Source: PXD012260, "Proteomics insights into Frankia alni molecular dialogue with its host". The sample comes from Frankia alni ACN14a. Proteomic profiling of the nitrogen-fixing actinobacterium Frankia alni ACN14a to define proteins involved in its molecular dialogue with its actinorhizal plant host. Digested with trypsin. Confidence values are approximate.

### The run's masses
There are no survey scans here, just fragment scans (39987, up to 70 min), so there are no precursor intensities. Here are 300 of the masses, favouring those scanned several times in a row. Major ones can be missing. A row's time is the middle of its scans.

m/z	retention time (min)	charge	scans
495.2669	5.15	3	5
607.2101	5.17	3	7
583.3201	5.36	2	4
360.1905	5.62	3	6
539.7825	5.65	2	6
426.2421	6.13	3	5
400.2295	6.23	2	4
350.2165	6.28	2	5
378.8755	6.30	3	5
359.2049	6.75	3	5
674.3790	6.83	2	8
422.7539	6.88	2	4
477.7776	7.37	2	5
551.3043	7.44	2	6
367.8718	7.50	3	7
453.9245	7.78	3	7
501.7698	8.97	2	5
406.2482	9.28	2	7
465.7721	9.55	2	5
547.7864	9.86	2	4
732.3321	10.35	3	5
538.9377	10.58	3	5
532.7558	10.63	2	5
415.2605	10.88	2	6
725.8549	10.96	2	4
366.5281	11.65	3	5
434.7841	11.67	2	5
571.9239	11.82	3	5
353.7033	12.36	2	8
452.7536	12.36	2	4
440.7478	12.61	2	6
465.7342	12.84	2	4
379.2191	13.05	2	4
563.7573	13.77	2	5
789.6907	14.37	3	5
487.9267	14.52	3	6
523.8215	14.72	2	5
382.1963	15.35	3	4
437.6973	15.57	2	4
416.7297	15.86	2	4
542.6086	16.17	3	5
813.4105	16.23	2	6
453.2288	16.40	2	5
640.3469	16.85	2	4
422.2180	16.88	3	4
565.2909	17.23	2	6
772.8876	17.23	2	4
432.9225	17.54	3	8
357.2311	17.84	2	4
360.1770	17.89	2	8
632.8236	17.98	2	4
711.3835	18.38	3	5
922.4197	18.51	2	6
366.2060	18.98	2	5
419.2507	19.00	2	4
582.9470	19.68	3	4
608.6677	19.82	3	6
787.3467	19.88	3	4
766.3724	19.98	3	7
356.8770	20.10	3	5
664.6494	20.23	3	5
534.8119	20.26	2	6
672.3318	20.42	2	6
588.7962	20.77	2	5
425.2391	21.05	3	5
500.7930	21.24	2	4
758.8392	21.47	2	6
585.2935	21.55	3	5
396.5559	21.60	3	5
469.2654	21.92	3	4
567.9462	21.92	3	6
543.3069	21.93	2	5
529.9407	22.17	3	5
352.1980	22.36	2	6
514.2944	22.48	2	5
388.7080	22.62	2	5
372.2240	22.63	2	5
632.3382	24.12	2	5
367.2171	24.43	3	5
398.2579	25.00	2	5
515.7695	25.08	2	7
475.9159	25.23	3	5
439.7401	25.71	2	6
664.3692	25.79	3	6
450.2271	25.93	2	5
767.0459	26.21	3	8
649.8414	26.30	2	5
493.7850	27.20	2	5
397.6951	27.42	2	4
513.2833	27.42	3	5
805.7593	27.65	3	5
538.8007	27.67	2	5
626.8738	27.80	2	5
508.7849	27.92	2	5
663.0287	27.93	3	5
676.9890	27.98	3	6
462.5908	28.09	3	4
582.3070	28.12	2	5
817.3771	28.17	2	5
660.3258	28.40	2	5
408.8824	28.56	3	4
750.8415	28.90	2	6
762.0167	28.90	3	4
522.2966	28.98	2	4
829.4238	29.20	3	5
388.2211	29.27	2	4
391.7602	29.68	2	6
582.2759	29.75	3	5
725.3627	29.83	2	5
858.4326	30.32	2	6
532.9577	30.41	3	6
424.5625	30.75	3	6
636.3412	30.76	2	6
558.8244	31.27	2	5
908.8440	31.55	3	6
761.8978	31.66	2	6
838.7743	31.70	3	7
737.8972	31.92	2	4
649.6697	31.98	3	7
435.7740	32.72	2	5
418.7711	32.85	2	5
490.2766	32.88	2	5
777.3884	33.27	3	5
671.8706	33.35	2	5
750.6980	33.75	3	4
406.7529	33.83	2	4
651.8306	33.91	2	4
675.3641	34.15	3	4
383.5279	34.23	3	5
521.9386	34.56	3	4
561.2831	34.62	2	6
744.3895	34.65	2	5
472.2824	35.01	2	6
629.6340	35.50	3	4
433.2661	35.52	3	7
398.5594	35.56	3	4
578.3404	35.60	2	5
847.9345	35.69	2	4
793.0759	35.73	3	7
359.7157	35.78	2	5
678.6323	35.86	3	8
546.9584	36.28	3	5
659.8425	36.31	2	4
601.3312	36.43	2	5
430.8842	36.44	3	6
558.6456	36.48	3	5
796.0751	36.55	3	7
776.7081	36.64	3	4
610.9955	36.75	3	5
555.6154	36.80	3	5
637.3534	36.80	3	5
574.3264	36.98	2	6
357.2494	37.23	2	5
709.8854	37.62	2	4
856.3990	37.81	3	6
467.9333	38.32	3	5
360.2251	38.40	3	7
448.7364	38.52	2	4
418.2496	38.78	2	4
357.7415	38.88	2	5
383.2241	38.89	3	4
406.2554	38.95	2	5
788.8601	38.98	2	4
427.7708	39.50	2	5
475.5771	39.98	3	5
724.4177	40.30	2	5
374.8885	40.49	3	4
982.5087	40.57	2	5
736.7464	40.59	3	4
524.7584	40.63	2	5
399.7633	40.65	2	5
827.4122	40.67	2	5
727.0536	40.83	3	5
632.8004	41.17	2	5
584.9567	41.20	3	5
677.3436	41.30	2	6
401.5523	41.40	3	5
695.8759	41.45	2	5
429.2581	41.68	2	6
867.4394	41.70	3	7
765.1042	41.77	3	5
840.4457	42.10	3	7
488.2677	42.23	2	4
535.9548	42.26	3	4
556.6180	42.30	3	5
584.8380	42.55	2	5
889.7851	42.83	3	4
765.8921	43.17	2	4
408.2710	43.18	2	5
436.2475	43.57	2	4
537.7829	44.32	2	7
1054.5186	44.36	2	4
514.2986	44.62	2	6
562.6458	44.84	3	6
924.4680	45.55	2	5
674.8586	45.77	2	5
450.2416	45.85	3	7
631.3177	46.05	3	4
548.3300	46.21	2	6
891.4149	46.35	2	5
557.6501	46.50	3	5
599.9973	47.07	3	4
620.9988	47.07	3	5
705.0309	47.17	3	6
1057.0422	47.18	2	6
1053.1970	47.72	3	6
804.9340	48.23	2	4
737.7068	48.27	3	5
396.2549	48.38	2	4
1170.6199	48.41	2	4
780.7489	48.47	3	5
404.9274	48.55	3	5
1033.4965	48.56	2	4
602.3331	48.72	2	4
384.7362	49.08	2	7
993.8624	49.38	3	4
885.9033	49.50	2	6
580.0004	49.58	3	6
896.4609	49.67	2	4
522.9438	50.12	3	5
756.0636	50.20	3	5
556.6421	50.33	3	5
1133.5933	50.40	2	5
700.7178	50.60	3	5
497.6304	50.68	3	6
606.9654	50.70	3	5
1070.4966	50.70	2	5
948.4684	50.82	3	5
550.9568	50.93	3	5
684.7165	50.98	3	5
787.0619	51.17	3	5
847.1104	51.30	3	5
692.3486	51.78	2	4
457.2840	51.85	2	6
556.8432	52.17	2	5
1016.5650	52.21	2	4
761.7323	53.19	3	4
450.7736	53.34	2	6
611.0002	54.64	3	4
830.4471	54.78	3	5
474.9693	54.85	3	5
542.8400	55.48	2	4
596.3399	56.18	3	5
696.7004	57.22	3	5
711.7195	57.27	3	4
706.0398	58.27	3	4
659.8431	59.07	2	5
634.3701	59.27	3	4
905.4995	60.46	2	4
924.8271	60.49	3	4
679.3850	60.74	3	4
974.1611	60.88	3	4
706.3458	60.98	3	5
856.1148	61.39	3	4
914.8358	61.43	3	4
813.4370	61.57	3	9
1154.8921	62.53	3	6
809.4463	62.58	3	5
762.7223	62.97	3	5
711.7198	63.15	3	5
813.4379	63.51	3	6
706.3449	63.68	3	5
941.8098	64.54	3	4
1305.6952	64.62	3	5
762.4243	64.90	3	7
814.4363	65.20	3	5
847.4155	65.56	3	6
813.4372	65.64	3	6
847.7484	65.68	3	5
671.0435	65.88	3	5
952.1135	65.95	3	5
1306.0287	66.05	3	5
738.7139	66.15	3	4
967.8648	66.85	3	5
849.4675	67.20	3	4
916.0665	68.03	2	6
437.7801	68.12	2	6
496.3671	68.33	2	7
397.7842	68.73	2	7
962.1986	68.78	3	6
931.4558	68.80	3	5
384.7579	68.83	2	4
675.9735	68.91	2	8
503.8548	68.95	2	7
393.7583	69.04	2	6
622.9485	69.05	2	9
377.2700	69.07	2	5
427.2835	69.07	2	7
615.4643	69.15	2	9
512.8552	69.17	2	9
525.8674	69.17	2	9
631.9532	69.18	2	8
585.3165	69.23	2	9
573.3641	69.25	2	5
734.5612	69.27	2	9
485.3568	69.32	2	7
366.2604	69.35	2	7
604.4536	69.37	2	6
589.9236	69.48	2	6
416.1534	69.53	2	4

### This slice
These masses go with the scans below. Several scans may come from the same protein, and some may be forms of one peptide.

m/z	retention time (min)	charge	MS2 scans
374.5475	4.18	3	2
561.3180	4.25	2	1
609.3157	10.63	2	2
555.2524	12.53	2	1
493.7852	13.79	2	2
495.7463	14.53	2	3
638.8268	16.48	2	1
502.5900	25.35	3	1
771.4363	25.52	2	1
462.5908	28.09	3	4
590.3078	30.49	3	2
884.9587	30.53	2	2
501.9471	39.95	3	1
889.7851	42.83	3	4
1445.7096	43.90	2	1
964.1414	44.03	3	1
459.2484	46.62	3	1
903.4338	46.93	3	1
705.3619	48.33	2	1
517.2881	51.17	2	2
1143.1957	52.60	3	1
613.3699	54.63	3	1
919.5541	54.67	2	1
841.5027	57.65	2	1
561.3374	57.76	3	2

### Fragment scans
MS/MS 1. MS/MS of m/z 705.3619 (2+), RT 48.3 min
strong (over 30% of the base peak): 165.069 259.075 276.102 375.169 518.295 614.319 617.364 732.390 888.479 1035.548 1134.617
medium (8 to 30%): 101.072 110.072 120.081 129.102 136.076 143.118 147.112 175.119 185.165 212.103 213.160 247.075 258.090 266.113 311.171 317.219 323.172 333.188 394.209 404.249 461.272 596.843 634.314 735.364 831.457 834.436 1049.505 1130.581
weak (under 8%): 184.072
Top hit: M[Oxidation]QVFGVDVGGSGIK (99%)
Fragment ions: 101.072 (imm(Q)) | 120.081 (imm(F)) | 129.102 (y(1)-H2O) | 147.112 (y(1)) | 212.103 (b(2)-CH4SO) | 258.090 (b(2)-H2O) | 259.075 (b(2)-NH3) | 276.102 (b(2)) | 311.171 (b(3)-CH4SO) | 317.219 (y(3)) | 375.169 (b(3)) | 404.249 (y(4)) | 461.272 (y(5)) | 518.295 (y(6)) | 617.364 (y(7)) | 732.390 (y(8)) | 831.457 (y(9)) | 888.479 (y(10)) | 1035.548 (y(11)) | 1134.617 (y(12))
Probably mixed in: ATLDEATAIPPGAAVTSVDASR (3+), giving 175.119 (y(1)) | 333.188 (y(3)) | 634.314 (y(6)) | 735.364 (y(7)) | 834.436 (y(8)) | 1130.581 (y(12))

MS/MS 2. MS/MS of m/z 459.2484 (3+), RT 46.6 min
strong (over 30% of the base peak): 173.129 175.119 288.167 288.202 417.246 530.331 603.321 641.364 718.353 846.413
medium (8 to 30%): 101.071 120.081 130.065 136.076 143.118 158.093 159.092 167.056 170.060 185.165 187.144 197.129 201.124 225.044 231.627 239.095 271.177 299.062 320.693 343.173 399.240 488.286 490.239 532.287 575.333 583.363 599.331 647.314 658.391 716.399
Top hit: ADRFLDQLELR (99%)
Fragment ions: 101.071 (imm(Q)) | 120.081 (imm(F)) | 158.093 (y(1)-NH3) | 175.119 (y(1)) | 271.177 (y(2)-NH3) | 288.202 (y(2)) | 320.693 (y(5)-H2O 2+) | 343.173 (b(3)) | 399.240 (y(3)-H2O) | 417.246 (y(3)) | 490.239 (b(4)) | 530.331 (y(4)) | 532.287 (internal DRFL) | 575.333 (a(5)) | 603.321 (b(5)) | 641.364 (y(5)-NH3) | 658.391 (y(5)) | 718.353 (b(6)) | 846.413 (b(7))

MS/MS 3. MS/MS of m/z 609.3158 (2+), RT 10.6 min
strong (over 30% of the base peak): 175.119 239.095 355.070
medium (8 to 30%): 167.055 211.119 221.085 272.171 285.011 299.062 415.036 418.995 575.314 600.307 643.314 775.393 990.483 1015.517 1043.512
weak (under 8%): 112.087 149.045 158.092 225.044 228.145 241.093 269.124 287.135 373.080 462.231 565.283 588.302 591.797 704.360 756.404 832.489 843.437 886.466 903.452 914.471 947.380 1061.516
Top hit: ARSQAELSAER (99%)
Fragment ions: 112.087 (imm(R-NH3)) | 158.092 (y(1)-NH3) | 175.119 (y(1)) | 211.119 (b(2)-NH3) | 228.145 (b(2)) | 287.135 (y(2)-NH3) | 462.231 (y(4)) | 565.283 (y(10)-NH3 2+) | 575.314 (y(5)) | 600.307 (precursor-H2O 2+) | 643.314 (b(6)) | 704.360 (y(6)) | 756.404 (b(7)) | 775.393 (y(7)) | 843.437 (b(8)) | 903.452 (y(8)) | 914.471 (b(9)) | 990.483 (y(9)) | 1015.517 (a(10)) | 1043.512 (b(10))

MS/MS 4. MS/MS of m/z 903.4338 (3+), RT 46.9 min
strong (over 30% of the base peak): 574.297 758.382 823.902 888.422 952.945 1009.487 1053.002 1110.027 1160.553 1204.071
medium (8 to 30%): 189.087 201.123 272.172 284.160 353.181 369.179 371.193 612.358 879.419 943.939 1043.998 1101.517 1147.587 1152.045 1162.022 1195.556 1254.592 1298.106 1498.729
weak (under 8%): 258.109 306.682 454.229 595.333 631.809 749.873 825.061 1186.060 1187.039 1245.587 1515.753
Top hit: LSTSTNSLEEMPGVDTTFGEPSRPR (99%)
Fragment ions: 189.087 (internal ST) | 201.123 (b(2)) | 272.172 (y(2)) | 284.160 (b(3)-H2O) | 306.682 (y(5) 2+) | 369.179 (internal PGVD) | 371.193 (b(4)-H2O) | 574.297 (y(10) 2+) | 595.333 (y(5)-NH3) | 612.358 (y(5)) | 631.809 (y(11) 2+) | 749.873 (y(14)-NH3 2+) | 758.382 (y(14) 2+) | 823.902 (y(15) 2+) | 879.419 (y(16)-H2O 2+) | 888.422 (y(16) 2+) | 943.939 (y(17)-H2O 2+) | 952.945 (y(17) 2+) | 1009.487 (y(18) 2+) | 1043.998 (y(19)-H2O 2+) | 1053.002 (y(19) 2+) | 1101.517 (y(20)-NH3 2+) | 1110.027 (y(20) 2+) | 1147.587 (y(10)) | 1152.045 (y(21)-NH3 2+) | 1160.553 (y(21) 2+) | 1195.556 (y(22)-NH3 2+) | 1204.071 (y(22) 2+) | 1245.587 (y(11)-NH3) | 1254.592 (y(23) 2+) | 1298.106 (y(24) 2+) | 1498.729 (y(14)-NH3) | 1515.753 (y(14))

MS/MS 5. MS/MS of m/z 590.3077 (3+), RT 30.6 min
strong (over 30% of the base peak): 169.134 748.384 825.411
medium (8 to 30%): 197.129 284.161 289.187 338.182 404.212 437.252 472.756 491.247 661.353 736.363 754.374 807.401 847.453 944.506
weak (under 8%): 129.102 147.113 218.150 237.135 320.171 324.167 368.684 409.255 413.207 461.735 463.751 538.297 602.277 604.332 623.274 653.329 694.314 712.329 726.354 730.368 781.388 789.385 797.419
Top hit: ISHVTDTAPVSGLSDAAK (99%)
Fragment ions: 129.102 (y(1)-H2O) | 147.113 (y(1)) | 169.134 (internal PV-CO) | 197.129 (internal PV) | 218.150 (y(2)) | 237.135 (internal HV) | 284.161 (internal PVS) | 289.187 (y(3)) | 320.171 (b(3)-H2O) | 324.167 (internal SHV) | 338.182 (b(3)) | 368.684 (b(7)-H2O 2+) | 404.212 (y(4)) | 409.255 (a(4)) | 413.207 (b(8) 2+) | 437.252 (b(4)) | 461.735 (b(9) 2+) | 463.751 (y(10)-H2O 2+) | 472.756 (y(10) 2+) | 491.247 (y(5)) | 538.297 (b(5)) | 604.332 (y(6)) | 653.329 (b(6)) | 661.353 (y(7)) | 730.368 (y(8)-H2O) | 736.363 (b(7)-H2O) | 748.384 (y(8)) | 754.374 (b(7)) | 797.419 (a(8)) | 807.401 (b(8)-H2O) | 825.411 (b(8)) | 847.453 (y(9)) | 944.506 (y(10))

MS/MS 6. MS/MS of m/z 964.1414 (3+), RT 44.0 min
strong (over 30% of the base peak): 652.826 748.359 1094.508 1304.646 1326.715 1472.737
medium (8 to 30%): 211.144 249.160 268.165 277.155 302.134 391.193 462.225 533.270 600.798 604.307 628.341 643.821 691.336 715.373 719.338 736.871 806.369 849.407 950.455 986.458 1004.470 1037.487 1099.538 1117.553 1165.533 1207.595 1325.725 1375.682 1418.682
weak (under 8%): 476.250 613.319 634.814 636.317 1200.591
Top hit: YLAQQDSPTITAEPAPIGSTTGSAAATDR (99%)
Fragment ions: 211.144 (internal PI) | 249.160 (a(2)) | 268.165 (internal PIG) | 277.155 (b(2)) | 302.134 (internal TAE) | 391.193 (y(3)) | 476.250 (b(4)) | 533.270 (y(5)) | 604.307 (b(5)) | 613.319 (internal PTITAE) | 643.821 (y(14)-H2O 2+) | 652.826 (y(14) 2+) | 691.336 (y(7)) | 719.338 (b(6)) | 736.871 (y(16) 2+) | 748.359 (y(8)) | 806.369 (b(7)) | 849.407 (y(9)) | 950.455 (y(10)) | 986.458 (b(9)-H2O) | 1004.470 (b(9)) | 1037.487 (y(11)) | 1094.508 (y(12)) | 1099.538 (b(10)-H2O) | 1117.553 (b(10)) | 1200.591 (b(11)-H2O) | 1207.595 (y(13)) | 1304.646 (y(14)) | 1375.682 (y(15)) | 1418.682 (b(13)) | 1472.737 (y(16))

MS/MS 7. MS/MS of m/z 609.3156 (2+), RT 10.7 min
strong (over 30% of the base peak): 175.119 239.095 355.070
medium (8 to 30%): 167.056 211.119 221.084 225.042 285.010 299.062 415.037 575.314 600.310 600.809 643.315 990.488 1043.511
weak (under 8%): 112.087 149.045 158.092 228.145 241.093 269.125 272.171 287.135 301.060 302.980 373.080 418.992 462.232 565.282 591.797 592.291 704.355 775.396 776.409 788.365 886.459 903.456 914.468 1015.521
Same precursor as scan 3 and at about the same time. The peaks in common include scan 3's b(10), y(1), y(4), y(5), y(6), y(7), y(8) and y(9).
Top hit: ARSQAELSAER (99%)
Fragment ions: 112.087 (imm(R-NH3)) | 158.092 (y(1)-NH3) | 175.119 (y(1)) | 211.119 (b(2)-NH3) | 228.145 (b(2)) | 287.135 (y(2)-NH3) | 462.232 (y(4)) | 565.282 (y(10)-NH3 2+) | 575.314 (y(5)) | 600.310 (precursor-H2O 2+) | 600.809 (precursor-H2O 2+ isotope) | 643.315 (b(6)) | 704.355 (y(6)) | 775.396 (y(7)) | 903.456 (y(8)) | 914.468 (b(9)) | 990.488 (y(9)) | 1015.521 (a(10)) | 1043.511 (b(10))

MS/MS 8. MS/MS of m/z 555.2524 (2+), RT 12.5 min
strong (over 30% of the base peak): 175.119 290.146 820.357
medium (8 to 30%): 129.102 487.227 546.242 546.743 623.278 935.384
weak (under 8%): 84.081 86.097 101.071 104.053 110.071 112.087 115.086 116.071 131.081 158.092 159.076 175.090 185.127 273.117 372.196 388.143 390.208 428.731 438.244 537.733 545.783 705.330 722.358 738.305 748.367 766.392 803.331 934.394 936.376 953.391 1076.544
Top hit: ASGRDAFDDR (99%)
Fragment ions: 112.087 (imm(R-NH3)) | 131.081 (a(2)) | 158.092 (y(1)-NH3) | 159.076 (b(2)) | 175.119 (y(1)) | 273.117 (y(2)-NH3) | 290.146 (y(2)) | 372.196 (b(4)) | 388.143 (y(3)-NH3) | 487.227 (b(5)) | 546.242 (precursor-H2O 2+) | 546.743 (precursor-NH3 2+) | 623.278 (y(5)) | 705.330 (b(7)) | 738.305 (y(6)) | 803.331 (b(8)-NH3) | 820.357 (b(8)) | 934.394 (y(8)-NH3) | 935.384 (b(9))

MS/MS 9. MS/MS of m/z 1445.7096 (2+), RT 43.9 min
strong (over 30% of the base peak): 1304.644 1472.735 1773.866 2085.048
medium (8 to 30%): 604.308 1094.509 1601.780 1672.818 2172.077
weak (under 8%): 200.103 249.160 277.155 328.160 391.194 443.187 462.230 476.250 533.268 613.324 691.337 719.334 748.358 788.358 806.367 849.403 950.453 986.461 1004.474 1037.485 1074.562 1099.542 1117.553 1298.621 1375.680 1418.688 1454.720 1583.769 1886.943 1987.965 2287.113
The same neutral mass as scan 6, in a different charge state and at about the same time. The peaks in common include that scan's y(8), y(9), y(10), y(11), y(12), y(14), y(15) and y(16).
Top hit: YLAQQDSPTITAEPAPIGSTTGSAAATDR (99%)
Fragment ions: 200.103 (internal AQ) | 249.160 (a(2)) | 277.155 (b(2)) | 328.160 (internal AQQ) | 391.194 (y(3)) | 443.187 (internal AQQD) | 462.230 (y(4)) | 476.250 (b(4)) | 533.268 (y(5)) | 604.308 (b(5)) | 691.337 (y(7)) | 719.334 (b(6)) | 748.358 (y(8)) | 788.358 (b(7)-H2O) | 806.367 (b(7)) | 849.403 (y(9)) | 950.453 (y(10)) | 986.461 (b(9)-H2O) | 1004.474 (b(9)) | 1037.485 (y(11)) | 1094.509 (y(12)) | 1099.542 (b(10)-H2O) | 1117.553 (b(10)) | 1298.621 (y(27)-H2O 2+) | 1304.644 (y(14)) | 1375.680 (y(15)) | 1418.688 (b(13)) | 1454.720 (y(16)-H2O) | 1472.735 (y(16)) | 1583.769 (y(17)-H2O) | 1601.780 (y(17)) | 1672.818 (y(18)) | 1773.866 (y(19)) | 1886.943 (y(20)) | 2085.048 (y(22)) | 2172.077 (y(23)) | 2287.113 (b(23))

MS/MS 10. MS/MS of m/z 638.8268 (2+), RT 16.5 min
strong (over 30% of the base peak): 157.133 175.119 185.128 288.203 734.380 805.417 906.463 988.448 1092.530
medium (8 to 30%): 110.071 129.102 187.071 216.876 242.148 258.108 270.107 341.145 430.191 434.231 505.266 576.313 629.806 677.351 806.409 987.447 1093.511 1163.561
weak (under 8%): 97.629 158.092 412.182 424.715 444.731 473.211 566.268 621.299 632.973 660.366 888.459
Top hit: IAGETAGTAASATR (99%)
Fragment ions: 157.133 (a(2)) | 158.092 (y(1)-NH3) | 175.119 (y(1)) | 185.128 (b(2)) | 187.071 (internal GE) | 242.148 (b(3)) | 258.108 (internal AGE) | 434.231 (y(4)) | 444.731 (y(10)-H2O 2+) | 505.266 (y(5)) | 576.313 (y(6)) | 677.351 (y(7)) | 734.380 (y(8)) | 805.417 (y(9)) | 888.459 (y(10)-H2O) | 906.463 (y(10)) | 1092.530 (y(12)) | 1163.561 (y(13))

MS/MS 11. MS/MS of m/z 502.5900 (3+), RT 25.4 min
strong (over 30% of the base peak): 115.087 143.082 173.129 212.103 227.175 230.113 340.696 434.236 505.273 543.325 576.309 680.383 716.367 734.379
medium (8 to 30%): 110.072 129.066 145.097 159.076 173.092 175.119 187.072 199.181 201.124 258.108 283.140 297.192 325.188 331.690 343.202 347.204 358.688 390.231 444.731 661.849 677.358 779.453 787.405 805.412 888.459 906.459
Against scan 10, this peptide measures about 229.11 Da heavier. Shared peaks include that scan's y(1), y(4), y(5), y(6), y(7), y(8), y(9) and y(10).
Top hit: AASIAGETAGTAASATR (99%)
Fragment ions: 115.087 (a(2)) | 129.066 (internal AG) | 143.082 (b(2)) | 145.097 (internal TA-CO) | 159.076 (internal AS) | 173.092 (internal TA) | 173.129 (internal SI-CO) | 175.119 (y(1)) | 187.072 (internal GE) | 201.124 (internal SI) | 212.103 (b(3)-H2O) | 230.113 (b(3)) | 258.108 (internal AGE) | 325.188 (b(4)-H2O) | 347.204 (y(3)) | 358.688 (y(8)-H2O 2+) | 434.236 (y(4)) | 444.731 (y(10)-H2O 2+) | 505.273 (y(5)) | 576.309 (y(6)) | 677.358 (y(7)) | 716.367 (y(8)-H2O) | 734.379 (y(8)) | 787.405 (y(9)-H2O) | 805.412 (y(9)) | 888.459 (y(10)-H2O) | 906.459 (y(10))

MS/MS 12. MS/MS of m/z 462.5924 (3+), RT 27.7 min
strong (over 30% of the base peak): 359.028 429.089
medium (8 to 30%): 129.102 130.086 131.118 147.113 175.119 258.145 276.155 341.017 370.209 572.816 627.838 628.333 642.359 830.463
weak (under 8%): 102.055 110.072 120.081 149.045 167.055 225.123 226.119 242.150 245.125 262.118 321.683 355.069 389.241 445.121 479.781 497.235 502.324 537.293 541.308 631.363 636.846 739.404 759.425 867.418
Top hit: IQADKAQEILEK (99%)
Fragment ions: 102.055 (imm(E)) | 129.102 (y(1)-H2O) | 130.086 (y(1)-NH3) | 147.113 (y(1)) | 225.123 (b(2)-NH3) | 242.150 (b(2)) | 258.145 (y(2)-H2O) | 276.155 (y(2)) | 389.241 (y(3)) | 479.781 (y(8) 2+) | 502.324 (y(4)) | 537.293 (y(9) 2+) | 572.816 (y(10) 2+) | 627.838 (y(11)-H2O 2+) | 628.333 (y(11)-NH3 2+) | 631.363 (y(5)) | 636.846 (y(11) 2+) | 759.425 (y(6)) | 830.463 (y(7)) | 867.418 (b(8)-NH3)

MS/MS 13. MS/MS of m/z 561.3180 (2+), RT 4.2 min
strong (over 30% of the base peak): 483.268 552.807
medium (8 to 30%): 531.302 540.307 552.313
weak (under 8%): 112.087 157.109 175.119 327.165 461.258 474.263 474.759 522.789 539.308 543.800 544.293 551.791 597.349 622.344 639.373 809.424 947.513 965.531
Top hit: RGPATRPPGGR (90%)
Fragment ions: 112.087 (imm(R-NH3)) | 157.109 (y(1)-H2O) | 175.119 (y(1)) | 327.165 (internal GPAT) | 474.263 (b(10) 2+) | 474.759 (y(10)-NH3 2+) | 483.268 (b(5)) | 552.313 (precursor-H2O 2+) | 552.807 (precursor-NH3 2+) | 622.344 (b(6)-NH3) | 639.373 (b(6)) | 947.513 (b(10)) | 965.531 (y(10))

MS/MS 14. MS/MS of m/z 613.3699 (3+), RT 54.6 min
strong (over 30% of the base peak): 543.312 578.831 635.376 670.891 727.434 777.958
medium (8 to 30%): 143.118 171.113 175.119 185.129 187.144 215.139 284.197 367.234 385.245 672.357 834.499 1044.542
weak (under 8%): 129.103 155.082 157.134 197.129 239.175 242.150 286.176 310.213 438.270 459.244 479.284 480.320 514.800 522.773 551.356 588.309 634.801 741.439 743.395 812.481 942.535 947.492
Top hit: GLLTLALAGAGAAGTVAVRR (99%)
Fragment ions: 143.118 (a(2)) | 157.134 (internal LA-CO) | 171.113 (b(2)) | 175.119 (y(1)) | 185.129 (internal LA) | 187.144 (internal LT-CO) | 197.129 (internal LT-H2O) | 215.139 (internal LT) | 242.150 (internal LAG) | 284.197 (b(3)) | 286.176 (internal TLA) | 367.234 (b(4)-H2O) | 385.245 (b(4)) | 479.284 (y(10) 2+) | 480.320 (b(5)-H2O) | 514.800 (y(11) 2+) | 543.312 (y(12) 2+) | 551.356 (b(6)-H2O) | 578.831 (y(13) 2+) | 635.376 (y(14) 2+) | 670.891 (y(15) 2+) | 727.434 (y(16) 2+) | 741.439 (y(7)-NH3) | 777.958 (y(17) 2+) | 812.481 (y(8)-NH3) | 834.499 (y(18) 2+)

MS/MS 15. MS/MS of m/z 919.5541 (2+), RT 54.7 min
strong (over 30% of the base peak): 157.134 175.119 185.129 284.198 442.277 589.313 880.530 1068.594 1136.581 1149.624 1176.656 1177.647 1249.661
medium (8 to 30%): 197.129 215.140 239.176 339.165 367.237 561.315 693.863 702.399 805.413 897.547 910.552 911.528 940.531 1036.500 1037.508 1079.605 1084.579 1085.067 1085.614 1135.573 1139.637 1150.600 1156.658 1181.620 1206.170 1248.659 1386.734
Top hit: GLLTLALAGAGAAGTVAVRR (60%)
Fragment ions: 175.119 (y(1)) | 284.198 (b(3)) | 367.237 (b(4)-H2O) | 910.552 (precursor-H2O 2+) | 940.531 (y(10)-NH3) | 1068.594 (y(12)-NH3) | 1085.614 (y(12)) | 1139.637 (y(13)-NH3) | 1156.658 (y(13))

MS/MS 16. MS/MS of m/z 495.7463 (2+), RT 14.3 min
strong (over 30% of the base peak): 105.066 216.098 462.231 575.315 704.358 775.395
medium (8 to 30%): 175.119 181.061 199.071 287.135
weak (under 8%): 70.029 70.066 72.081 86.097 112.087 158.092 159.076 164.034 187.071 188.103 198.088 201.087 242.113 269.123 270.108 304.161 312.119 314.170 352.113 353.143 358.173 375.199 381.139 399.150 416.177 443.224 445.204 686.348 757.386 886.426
Against scan 7, the neutral mass is about 227.14 Da lighter. Shared peaks include that scan's y(1), y(4), y(5), y(6) and y(7). Shifted by that mass: scan 7's b(6) to 416.177 (b(4) here).
Top hit: SQAELSAER (99%)
Fragment ions: 86.097 (imm(L/I)) | 112.087 (imm(R-NH3)) | 158.092 (y(1)-NH3) | 159.076 (internal SA) | 175.119 (y(1)) | 188.103 (a(2)) | 198.088 (b(2)-H2O) | 199.071 (b(2)-NH3) | 201.087 (internal AE) | 216.098 (b(2)) | 269.123 (b(3)-H2O) | 270.108 (b(3)-NH3) | 287.135 (b(3)) | 304.161 (y(2)) | 314.170 (internal AEL) | 358.173 (y(3)-NH3) | 375.199 (y(3)) | 399.150 (b(4)-NH3) | 416.177 (b(4)) | 443.224 (y(8)-H2O 2+) | 445.204 (y(4)-NH3) | 462.231 (y(4)) | 575.315 (y(5)) | 686.348 (y(6)-H2O) | 704.358 (y(6)) | 757.386 (y(7)-H2O) | 775.395 (y(7)) | 886.426 (y(8)-NH3)

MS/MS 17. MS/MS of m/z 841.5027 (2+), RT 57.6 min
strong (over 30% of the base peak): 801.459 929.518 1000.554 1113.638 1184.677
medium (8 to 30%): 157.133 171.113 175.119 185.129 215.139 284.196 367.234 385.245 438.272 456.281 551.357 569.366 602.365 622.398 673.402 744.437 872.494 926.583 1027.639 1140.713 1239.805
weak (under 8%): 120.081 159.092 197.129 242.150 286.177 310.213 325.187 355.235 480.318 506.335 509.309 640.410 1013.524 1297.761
Against scan 14, the neutral mass is about 156.10 Da lighter. The peaks in common include that scan's b(2), b(3), b(4) and y(1).
Top hit: GLLTLALAGAGAAGTVAVR (99%)
Fragment ions: 157.133 (internal LA-CO) | 171.113 (b(2)) | 175.119 (y(1)) | 185.129 (internal LA) | 197.129 (internal LT-H2O) | 215.139 (internal LT) | 242.150 (internal LAG) | 284.196 (b(3)) | 286.177 (internal TLA) | 367.234 (b(4)-H2O) | 385.245 (b(4)) | 480.318 (b(5)-H2O) | 551.357 (b(6)-H2O) | 569.366 (b(6)) | 602.365 (y(6)) | 673.402 (y(7)) | 744.437 (y(8)) | 801.459 (y(9)) | 872.494 (y(10)) | 929.518 (y(11)) | 1000.554 (y(12)) | 1113.638 (y(13)) | 1184.677 (y(14)) | 1297.761 (y(15))

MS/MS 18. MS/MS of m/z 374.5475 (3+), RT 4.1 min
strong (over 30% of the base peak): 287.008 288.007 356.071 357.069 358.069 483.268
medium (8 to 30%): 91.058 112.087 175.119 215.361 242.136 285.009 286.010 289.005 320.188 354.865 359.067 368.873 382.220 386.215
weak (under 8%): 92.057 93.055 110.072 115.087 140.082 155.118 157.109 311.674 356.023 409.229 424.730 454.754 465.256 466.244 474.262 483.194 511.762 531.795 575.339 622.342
Same neutral mass as scan 13, in a different charge state and at about the same time. The peaks in common include that scan's b(5), b(10) 2+ and y(1).
Top hit: RGPATRPPGGR (99%)
Fragment ions: 112.087 (imm(R-NH3)) | 157.109 (y(1)-H2O) | 175.119 (y(1)) | 242.136 (b(5) 2+) | 311.674 (b(6)-NH3 2+) | 320.188 (b(6) 2+) | 368.873 (precursor-NH3 3+) | 382.220 (b(4)) | 386.215 (y(4)) | 454.754 (y(9) 2+) | 465.256 (b(5)-H2O) | 466.244 (b(5)-NH3) | 474.262 (b(10) 2+) | 483.268 (b(5)) | 622.342 (b(6)-NH3)

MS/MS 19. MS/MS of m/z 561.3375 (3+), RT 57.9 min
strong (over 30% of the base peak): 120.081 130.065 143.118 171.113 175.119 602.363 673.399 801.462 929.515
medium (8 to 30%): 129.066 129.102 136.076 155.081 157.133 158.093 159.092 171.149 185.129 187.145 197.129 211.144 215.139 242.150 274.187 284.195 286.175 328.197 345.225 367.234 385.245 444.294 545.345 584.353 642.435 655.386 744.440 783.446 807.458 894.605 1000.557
The same neutral mass as scan 17, in a different charge state and at about the same time. The peaks in common include scan 17's b(4), y(1), y(6), y(7), y(8), y(9), y(11) and y(12).
Top hit: GLLTLALAGAGAAGTVAVR (99%)
Fragment ions: 129.066 (internal AG) | 143.118 (a(2)) | 157.133 (internal LA-CO) | 158.093 (y(1)-NH3) | 171.113 (b(2)) | 175.119 (y(1)) | 185.129 (internal LA) | 187.145 (internal LT-CO) | 197.129 (internal LT-H2O) | 215.139 (internal LT) | 242.150 (internal LAG) | 274.187 (y(2)) | 284.195 (b(3)) | 286.175 (internal TLA) | 328.197 (y(3)-NH3) | 345.225 (y(3)) | 367.234 (b(4)-H2O) | 385.245 (b(4)) | 444.294 (y(4)) | 545.345 (y(5)) | 584.353 (y(6)-H2O) | 602.363 (y(6)) | 655.386 (y(7)-H2O) | 673.399 (y(7)) | 744.440 (y(8)) | 783.446 (y(9)-H2O) | 801.462 (y(9)) | 929.515 (y(11)) | 1000.557 (y(12))

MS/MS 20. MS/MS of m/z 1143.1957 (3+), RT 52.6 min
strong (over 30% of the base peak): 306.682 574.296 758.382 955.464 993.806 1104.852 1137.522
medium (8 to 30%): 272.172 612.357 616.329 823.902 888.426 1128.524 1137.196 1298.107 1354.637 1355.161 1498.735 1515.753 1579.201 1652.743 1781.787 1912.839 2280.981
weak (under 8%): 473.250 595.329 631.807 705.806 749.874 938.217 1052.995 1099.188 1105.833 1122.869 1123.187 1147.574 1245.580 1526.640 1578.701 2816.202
Relative to scan 4, the neutral mass is about 719.29 Da heavier. Shared peaks include that scan's y(10) 2+, y(11) 2+, y(14), y(14) 2+, y(15) 2+, y(16) 2+, y(19) 2+ and y(24) 2+.
Top hit: DAFDDRLSTSTNSLEEMPGVDTTFGEPSRPR (90%)
Fragment ions: 272.172 (y(2)) | 306.682 (y(5) 2+) | 473.250 (y(8) 2+) | 574.296 (y(10) 2+) | 595.329 (y(5)-NH3) | 612.357 (y(5)) | 631.807 (y(11) 2+) | 705.806 (b(13) 2+) | 749.874 (y(14)-NH3 2+) | 758.382 (y(14) 2+) | 823.902 (y(15) 2+) | 888.426 (y(16) 2+) | 1052.995 (y(19) 2+) | 1104.852 (y(30) 3+) | 1137.196 (precursor-H2O 3+) | 1137.522 (precursor-NH3 3+) | 1147.574 (y(10)) | 1245.580 (y(11)-NH3) | 1298.107 (y(24) 2+) | 1354.637 (y(25) 2+) | 1498.735 (y(14)-NH3) | 1515.753 (y(14)) | 1578.701 (b(29) 2+) | 1579.201 (b(29) 2+ isotope) | 1652.743 (b(15)) | 1781.787 (b(16)) | 1912.839 (b(17)) | 2280.981 (b(21)) | 2816.202 (b(26))

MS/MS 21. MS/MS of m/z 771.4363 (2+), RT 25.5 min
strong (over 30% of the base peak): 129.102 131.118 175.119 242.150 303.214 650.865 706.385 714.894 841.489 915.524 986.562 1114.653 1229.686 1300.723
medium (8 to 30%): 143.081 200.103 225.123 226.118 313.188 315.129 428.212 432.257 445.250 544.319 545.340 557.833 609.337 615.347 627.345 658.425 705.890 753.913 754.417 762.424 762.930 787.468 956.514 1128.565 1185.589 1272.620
Relative to scan 12, this peptide measures about 156.10 Da heavier. Shared peaks include that scan's b(2). Moved by the same mass: that scan's y(1) to 303.214 (y(2) here), y(2) to 432.257 (y(3) here), y(3) to 545.340 (y(4) here), y(4) to 658.425 (y(5) here), y(5) to 787.468 (y(6) here).
Top hit: IQADKAQEILEKR (99%)
Fragment ions: 175.119 (y(1)) | 200.103 (internal QA) | 225.123 (b(2)-NH3) | 242.150 (b(2)) | 303.214 (y(2)) | 313.188 (b(3)) | 315.129 (internal QAD) | 428.212 (b(4)) | 432.257 (y(3)) | 545.340 (y(4)) | 557.833 (y(9) 2+) | 609.337 (b(6)-H2O) | 615.347 (y(10) 2+) | 627.345 (b(6)) | 650.865 (y(11) 2+) | 658.425 (y(5)) | 705.890 (y(12)-H2O 2+) | 706.385 (y(12)-NH3 2+) | 714.894 (y(12) 2+) | 762.424 (precursor-H2O 2+) | 762.930 (precursor-NH3 2+) | 787.468 (y(6)) | 915.524 (y(7)) | 986.562 (y(8)) | 1114.653 (y(9)) | 1229.686 (y(10)) | 1300.723 (y(11))
Probably mixed in: AAQSGGDDPTVVAAAGR (2+), giving 143.081 (b(2)) | 445.250 (y(5)) | 544.319 (y(6)) | 841.489 (y(9)) | 956.514 (y(10)) | 1128.565 (y(12)) | 1185.589 (y(13)) | 1272.620 (y(14))

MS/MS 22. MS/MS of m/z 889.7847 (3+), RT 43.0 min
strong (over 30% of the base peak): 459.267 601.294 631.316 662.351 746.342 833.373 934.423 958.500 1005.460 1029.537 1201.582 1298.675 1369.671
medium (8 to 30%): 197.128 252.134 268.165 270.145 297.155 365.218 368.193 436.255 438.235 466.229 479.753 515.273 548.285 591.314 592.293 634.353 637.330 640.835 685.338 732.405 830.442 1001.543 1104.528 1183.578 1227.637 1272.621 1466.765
Top hit: unknown

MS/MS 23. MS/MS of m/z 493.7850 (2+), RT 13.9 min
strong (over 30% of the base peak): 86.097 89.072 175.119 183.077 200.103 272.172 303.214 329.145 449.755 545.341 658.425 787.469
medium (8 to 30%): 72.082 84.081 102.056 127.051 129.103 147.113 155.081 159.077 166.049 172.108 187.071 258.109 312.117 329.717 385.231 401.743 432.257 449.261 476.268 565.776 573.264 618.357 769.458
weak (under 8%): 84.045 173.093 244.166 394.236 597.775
Compared with scan 21, the neutral mass is about 555.30 Da lighter. Recurring here: scan 21's y(1), y(2), y(3), y(4), y(5) and y(6).
Top hit: AQEILEKR (99%)
Fragment ions: 84.045 (imm(E-H2O)) | 84.081 (imm(K-NH3)) | 86.097 (imm(L/I)) | 102.056 (imm(E)) | 172.108 (a(2)) | 175.119 (y(1)) | 183.077 (b(2)-NH3) | 200.103 (b(2)) | 258.109 (internal QE) | 303.214 (y(2)) | 312.117 (b(3)-NH3) | 329.145 (b(3)) | 329.717 (y(5) 2+) | 385.231 (y(6)-H2O 2+) | 394.236 (y(6) 2+) | 432.257 (y(3)) | 449.261 (y(7)-H2O 2+) | 449.755 (y(7)-NH3 2+) | 545.341 (y(4)) | 658.425 (y(5)) | 769.458 (y(6)-H2O) | 787.469 (y(6))

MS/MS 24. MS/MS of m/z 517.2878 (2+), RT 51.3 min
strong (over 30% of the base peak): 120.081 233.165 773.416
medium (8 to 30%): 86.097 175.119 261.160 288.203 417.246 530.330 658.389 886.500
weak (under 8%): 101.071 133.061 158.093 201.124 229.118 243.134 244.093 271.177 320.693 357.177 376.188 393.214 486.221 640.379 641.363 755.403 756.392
Compared with scan 2, the neutral mass is about 342.16 Da lighter. The peaks in common include that scan's y(1), y(2), y(3), y(4) and y(5). Moved by the same mass: that scan's b(5) to 261.160 (b(2) here), b(6) to 376.188 (b(3) here).
Top hit: FLDQLELR (99%)
Fragment ions: 86.097 (imm(L/I)) | 101.071 (imm(Q)) | 120.081 (imm(F)) | 158.093 (y(1)-NH3) | 175.119 (y(1)) | 201.124 (internal LD-CO) | 229.118 (internal LD) | 233.165 (a(2)) | 243.134 (internal LE) | 244.093 (internal DQ) | 261.160 (b(2)) | 271.177 (y(2)-NH3) | 288.203 (y(2)) | 320.693 (y(5)-H2O 2+) | 357.177 (internal LDQ) | 376.188 (b(3)) | 417.246 (y(3)) | 486.221 (internal DQLE) | 530.330 (y(4)) | 640.379 (y(5)-H2O) | 641.363 (y(5)-NH3) | 658.389 (y(5)) | 755.403 (y(6)-H2O) | 756.392 (y(6)-NH3) | 773.416 (y(6)) | 886.500 (y(7))

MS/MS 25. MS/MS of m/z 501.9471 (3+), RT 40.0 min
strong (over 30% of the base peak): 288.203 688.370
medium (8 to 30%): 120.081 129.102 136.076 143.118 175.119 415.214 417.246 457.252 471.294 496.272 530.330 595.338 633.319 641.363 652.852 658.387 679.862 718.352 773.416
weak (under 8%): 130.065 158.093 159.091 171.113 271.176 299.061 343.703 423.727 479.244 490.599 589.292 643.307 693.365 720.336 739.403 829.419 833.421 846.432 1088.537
Relative to scan 2, this peptide measures about 128.10 Da heavier. The peaks in common include scan 2's y(1), y(2), y(3), y(4) and y(5).
Top hit: KADRFLDQLELR (99%)
Fragment ions: 120.081 (imm(F)) | 158.093 (y(1)-NH3) | 175.119 (y(1)) | 271.176 (y(2)-NH3) | 288.203 (y(2)) | 415.214 (b(7)-NH3 2+) | 417.246 (y(3)) | 423.727 (b(7) 2+) | 479.244 (b(8)-NH3 2+) | 496.272 (precursor-NH3 3+) | 530.330 (y(4)) | 595.338 (y(9) 2+) | 641.363 (y(5)-NH3) | 652.852 (y(10) 2+) | 658.387 (y(5)) | 679.862 (y(11)-NH3 2+) | 688.370 (y(11) 2+) | 773.416 (y(6)) | 829.419 (b(7)-NH3)

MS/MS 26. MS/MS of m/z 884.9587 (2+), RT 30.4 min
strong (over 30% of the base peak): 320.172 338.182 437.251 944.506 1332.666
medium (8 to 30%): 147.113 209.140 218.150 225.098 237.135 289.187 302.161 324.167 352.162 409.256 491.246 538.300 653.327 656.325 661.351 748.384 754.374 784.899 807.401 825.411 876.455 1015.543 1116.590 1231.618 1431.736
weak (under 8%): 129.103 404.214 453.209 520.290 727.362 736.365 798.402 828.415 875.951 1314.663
The same neutral mass as scan 5, at another charge and at about the same time. The peaks in common include that scan's y(1), y(2), y(3), y(4), y(5), y(7), y(8) and y(10).
Top hit: ISHVTDTAPVSGLSDAAK (99%)
Fragment ions: 129.103 (y(1)-H2O) | 147.113 (y(1)) | 209.140 (internal HV-CO) | 218.150 (y(2)) | 225.098 (internal SH) | 237.135 (internal HV) | 289.187 (y(3)) | 320.172 (b(3)-H2O) | 324.167 (internal SHV) | 338.182 (b(3)) | 404.214 (y(4)) | 409.256 (a(4)) | 437.251 (b(4)) | 453.209 (internal HVTD) | 491.246 (y(5)) | 520.290 (b(5)-H2O) | 538.300 (b(5)) | 653.327 (b(6)) | 661.351 (y(7)) | 736.365 (b(7)-H2O) | 748.384 (y(8)) | 754.374 (b(7)) | 784.899 (y(16) 2+) | 807.401 (b(8)-H2O) | 825.411 (b(8)) | 828.415 (y(17) 2+) | 875.951 (precursor-H2O 2+) | 876.455 (precursor-H2O 2+ isotope) | 944.506 (y(10)) | 1015.543 (y(11)) | 1116.590 (y(12)) | 1231.618 (y(13)) | 1314.663 (y(14)-H2O) | 1332.666 (y(14)) | 1431.736 (y(15))

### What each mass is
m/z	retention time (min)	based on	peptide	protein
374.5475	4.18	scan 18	RGPATRPPGGR	ppgK
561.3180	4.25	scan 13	RGPATRPPGGR	ppgK
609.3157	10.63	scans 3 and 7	ARSQAELSAER	Uncharacterized protein (Q0RAZ8)
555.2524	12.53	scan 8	ASGRDAFDDR	Uncharacterized protein (Q0RAZ8)
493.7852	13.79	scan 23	AQEILEKR	Uncharacterized protein (Q0RAZ8)
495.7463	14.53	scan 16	SQAELSAER	Uncharacterized protein (Q0RAZ8)
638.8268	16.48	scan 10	IAGETAGTAASATR	Uncharacterized protein (Q0RAZ8)
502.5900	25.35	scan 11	AASIAGETAGTAASATR	Uncharacterized protein (Q0RAZ8)
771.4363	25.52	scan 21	IQADKAQEILEKR	Uncharacterized protein (Q0RAZ8)
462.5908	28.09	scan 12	IQADKAQEILEK	Uncharacterized protein (Q0RAZ8)
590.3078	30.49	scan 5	ISHVTDTAPVSGLSDAAK	Uncharacterized protein (Q0RAZ8)
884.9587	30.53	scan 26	ISHVTDTAPVSGLSDAAK	Uncharacterized protein (Q0RAZ8)
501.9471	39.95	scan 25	KADRFLDQLELR	ppgK
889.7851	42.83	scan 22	no label	-
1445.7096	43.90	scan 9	YLAQQDSPTITAEPAPIGSTTGSAAATDR	Uncharacterized protein (Q0RAZ8)
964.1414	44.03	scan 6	YLAQQDSPTITAEPAPIGSTTGSAAATDR	Uncharacterized protein (Q0RAZ8)
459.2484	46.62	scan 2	ADRFLDQLELR	ppgK
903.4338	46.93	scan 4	LSTSTNSLEEMPGVDTTFGEPSRPR	Uncharacterized protein (Q0RAZ8)
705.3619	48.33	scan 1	M[Oxidation]QVFGVDVGGSGIK	ppgK
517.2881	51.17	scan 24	FLDQLELR	ppgK
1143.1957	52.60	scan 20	DAFDDRLSTSTNSLEEMPGVDTTFGEPSRPR	Uncharacterized protein (Q0RAZ8)
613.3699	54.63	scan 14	GLLTLALAGAGAAGTVAVRR	Uncharacterized protein (Q0RAZ8)
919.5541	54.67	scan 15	GLLTLALAGAGAAGTVAVRR (uncertain)	Uncharacterized protein (Q0RAZ8), if the peptide is right
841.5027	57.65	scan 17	GLLTLALAGAGAAGTVAVR	Uncharacterized protein (Q0RAZ8)
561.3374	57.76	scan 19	GLLTLALAGAGAAGTVAVR	Uncharacterized protein (Q0RAZ8)

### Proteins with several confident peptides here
- Scans 1, 2, 13, 18, 24 and 25: 5 peptides of Polyphosphate glucokinase (Polyphosphate-glucose phosphotransferase) (ppgK, Q0RE01). These scans cover residues 1-14, 228-239 and 277-287 of its 289 residues.
- Scans 3, 4, 5, 6, 7, 8, 9, 10, 11, 12, 14, 16, 17, 19, 20, 21, 23 and 26: 14 peptides of Uncharacterized protein (FRAAL6767, Q0RAZ8). These scans cover residues 9-26, 39-55, 104-114, 140-152 and 170-253 of its 253 residues. Scan 15 may belong here too.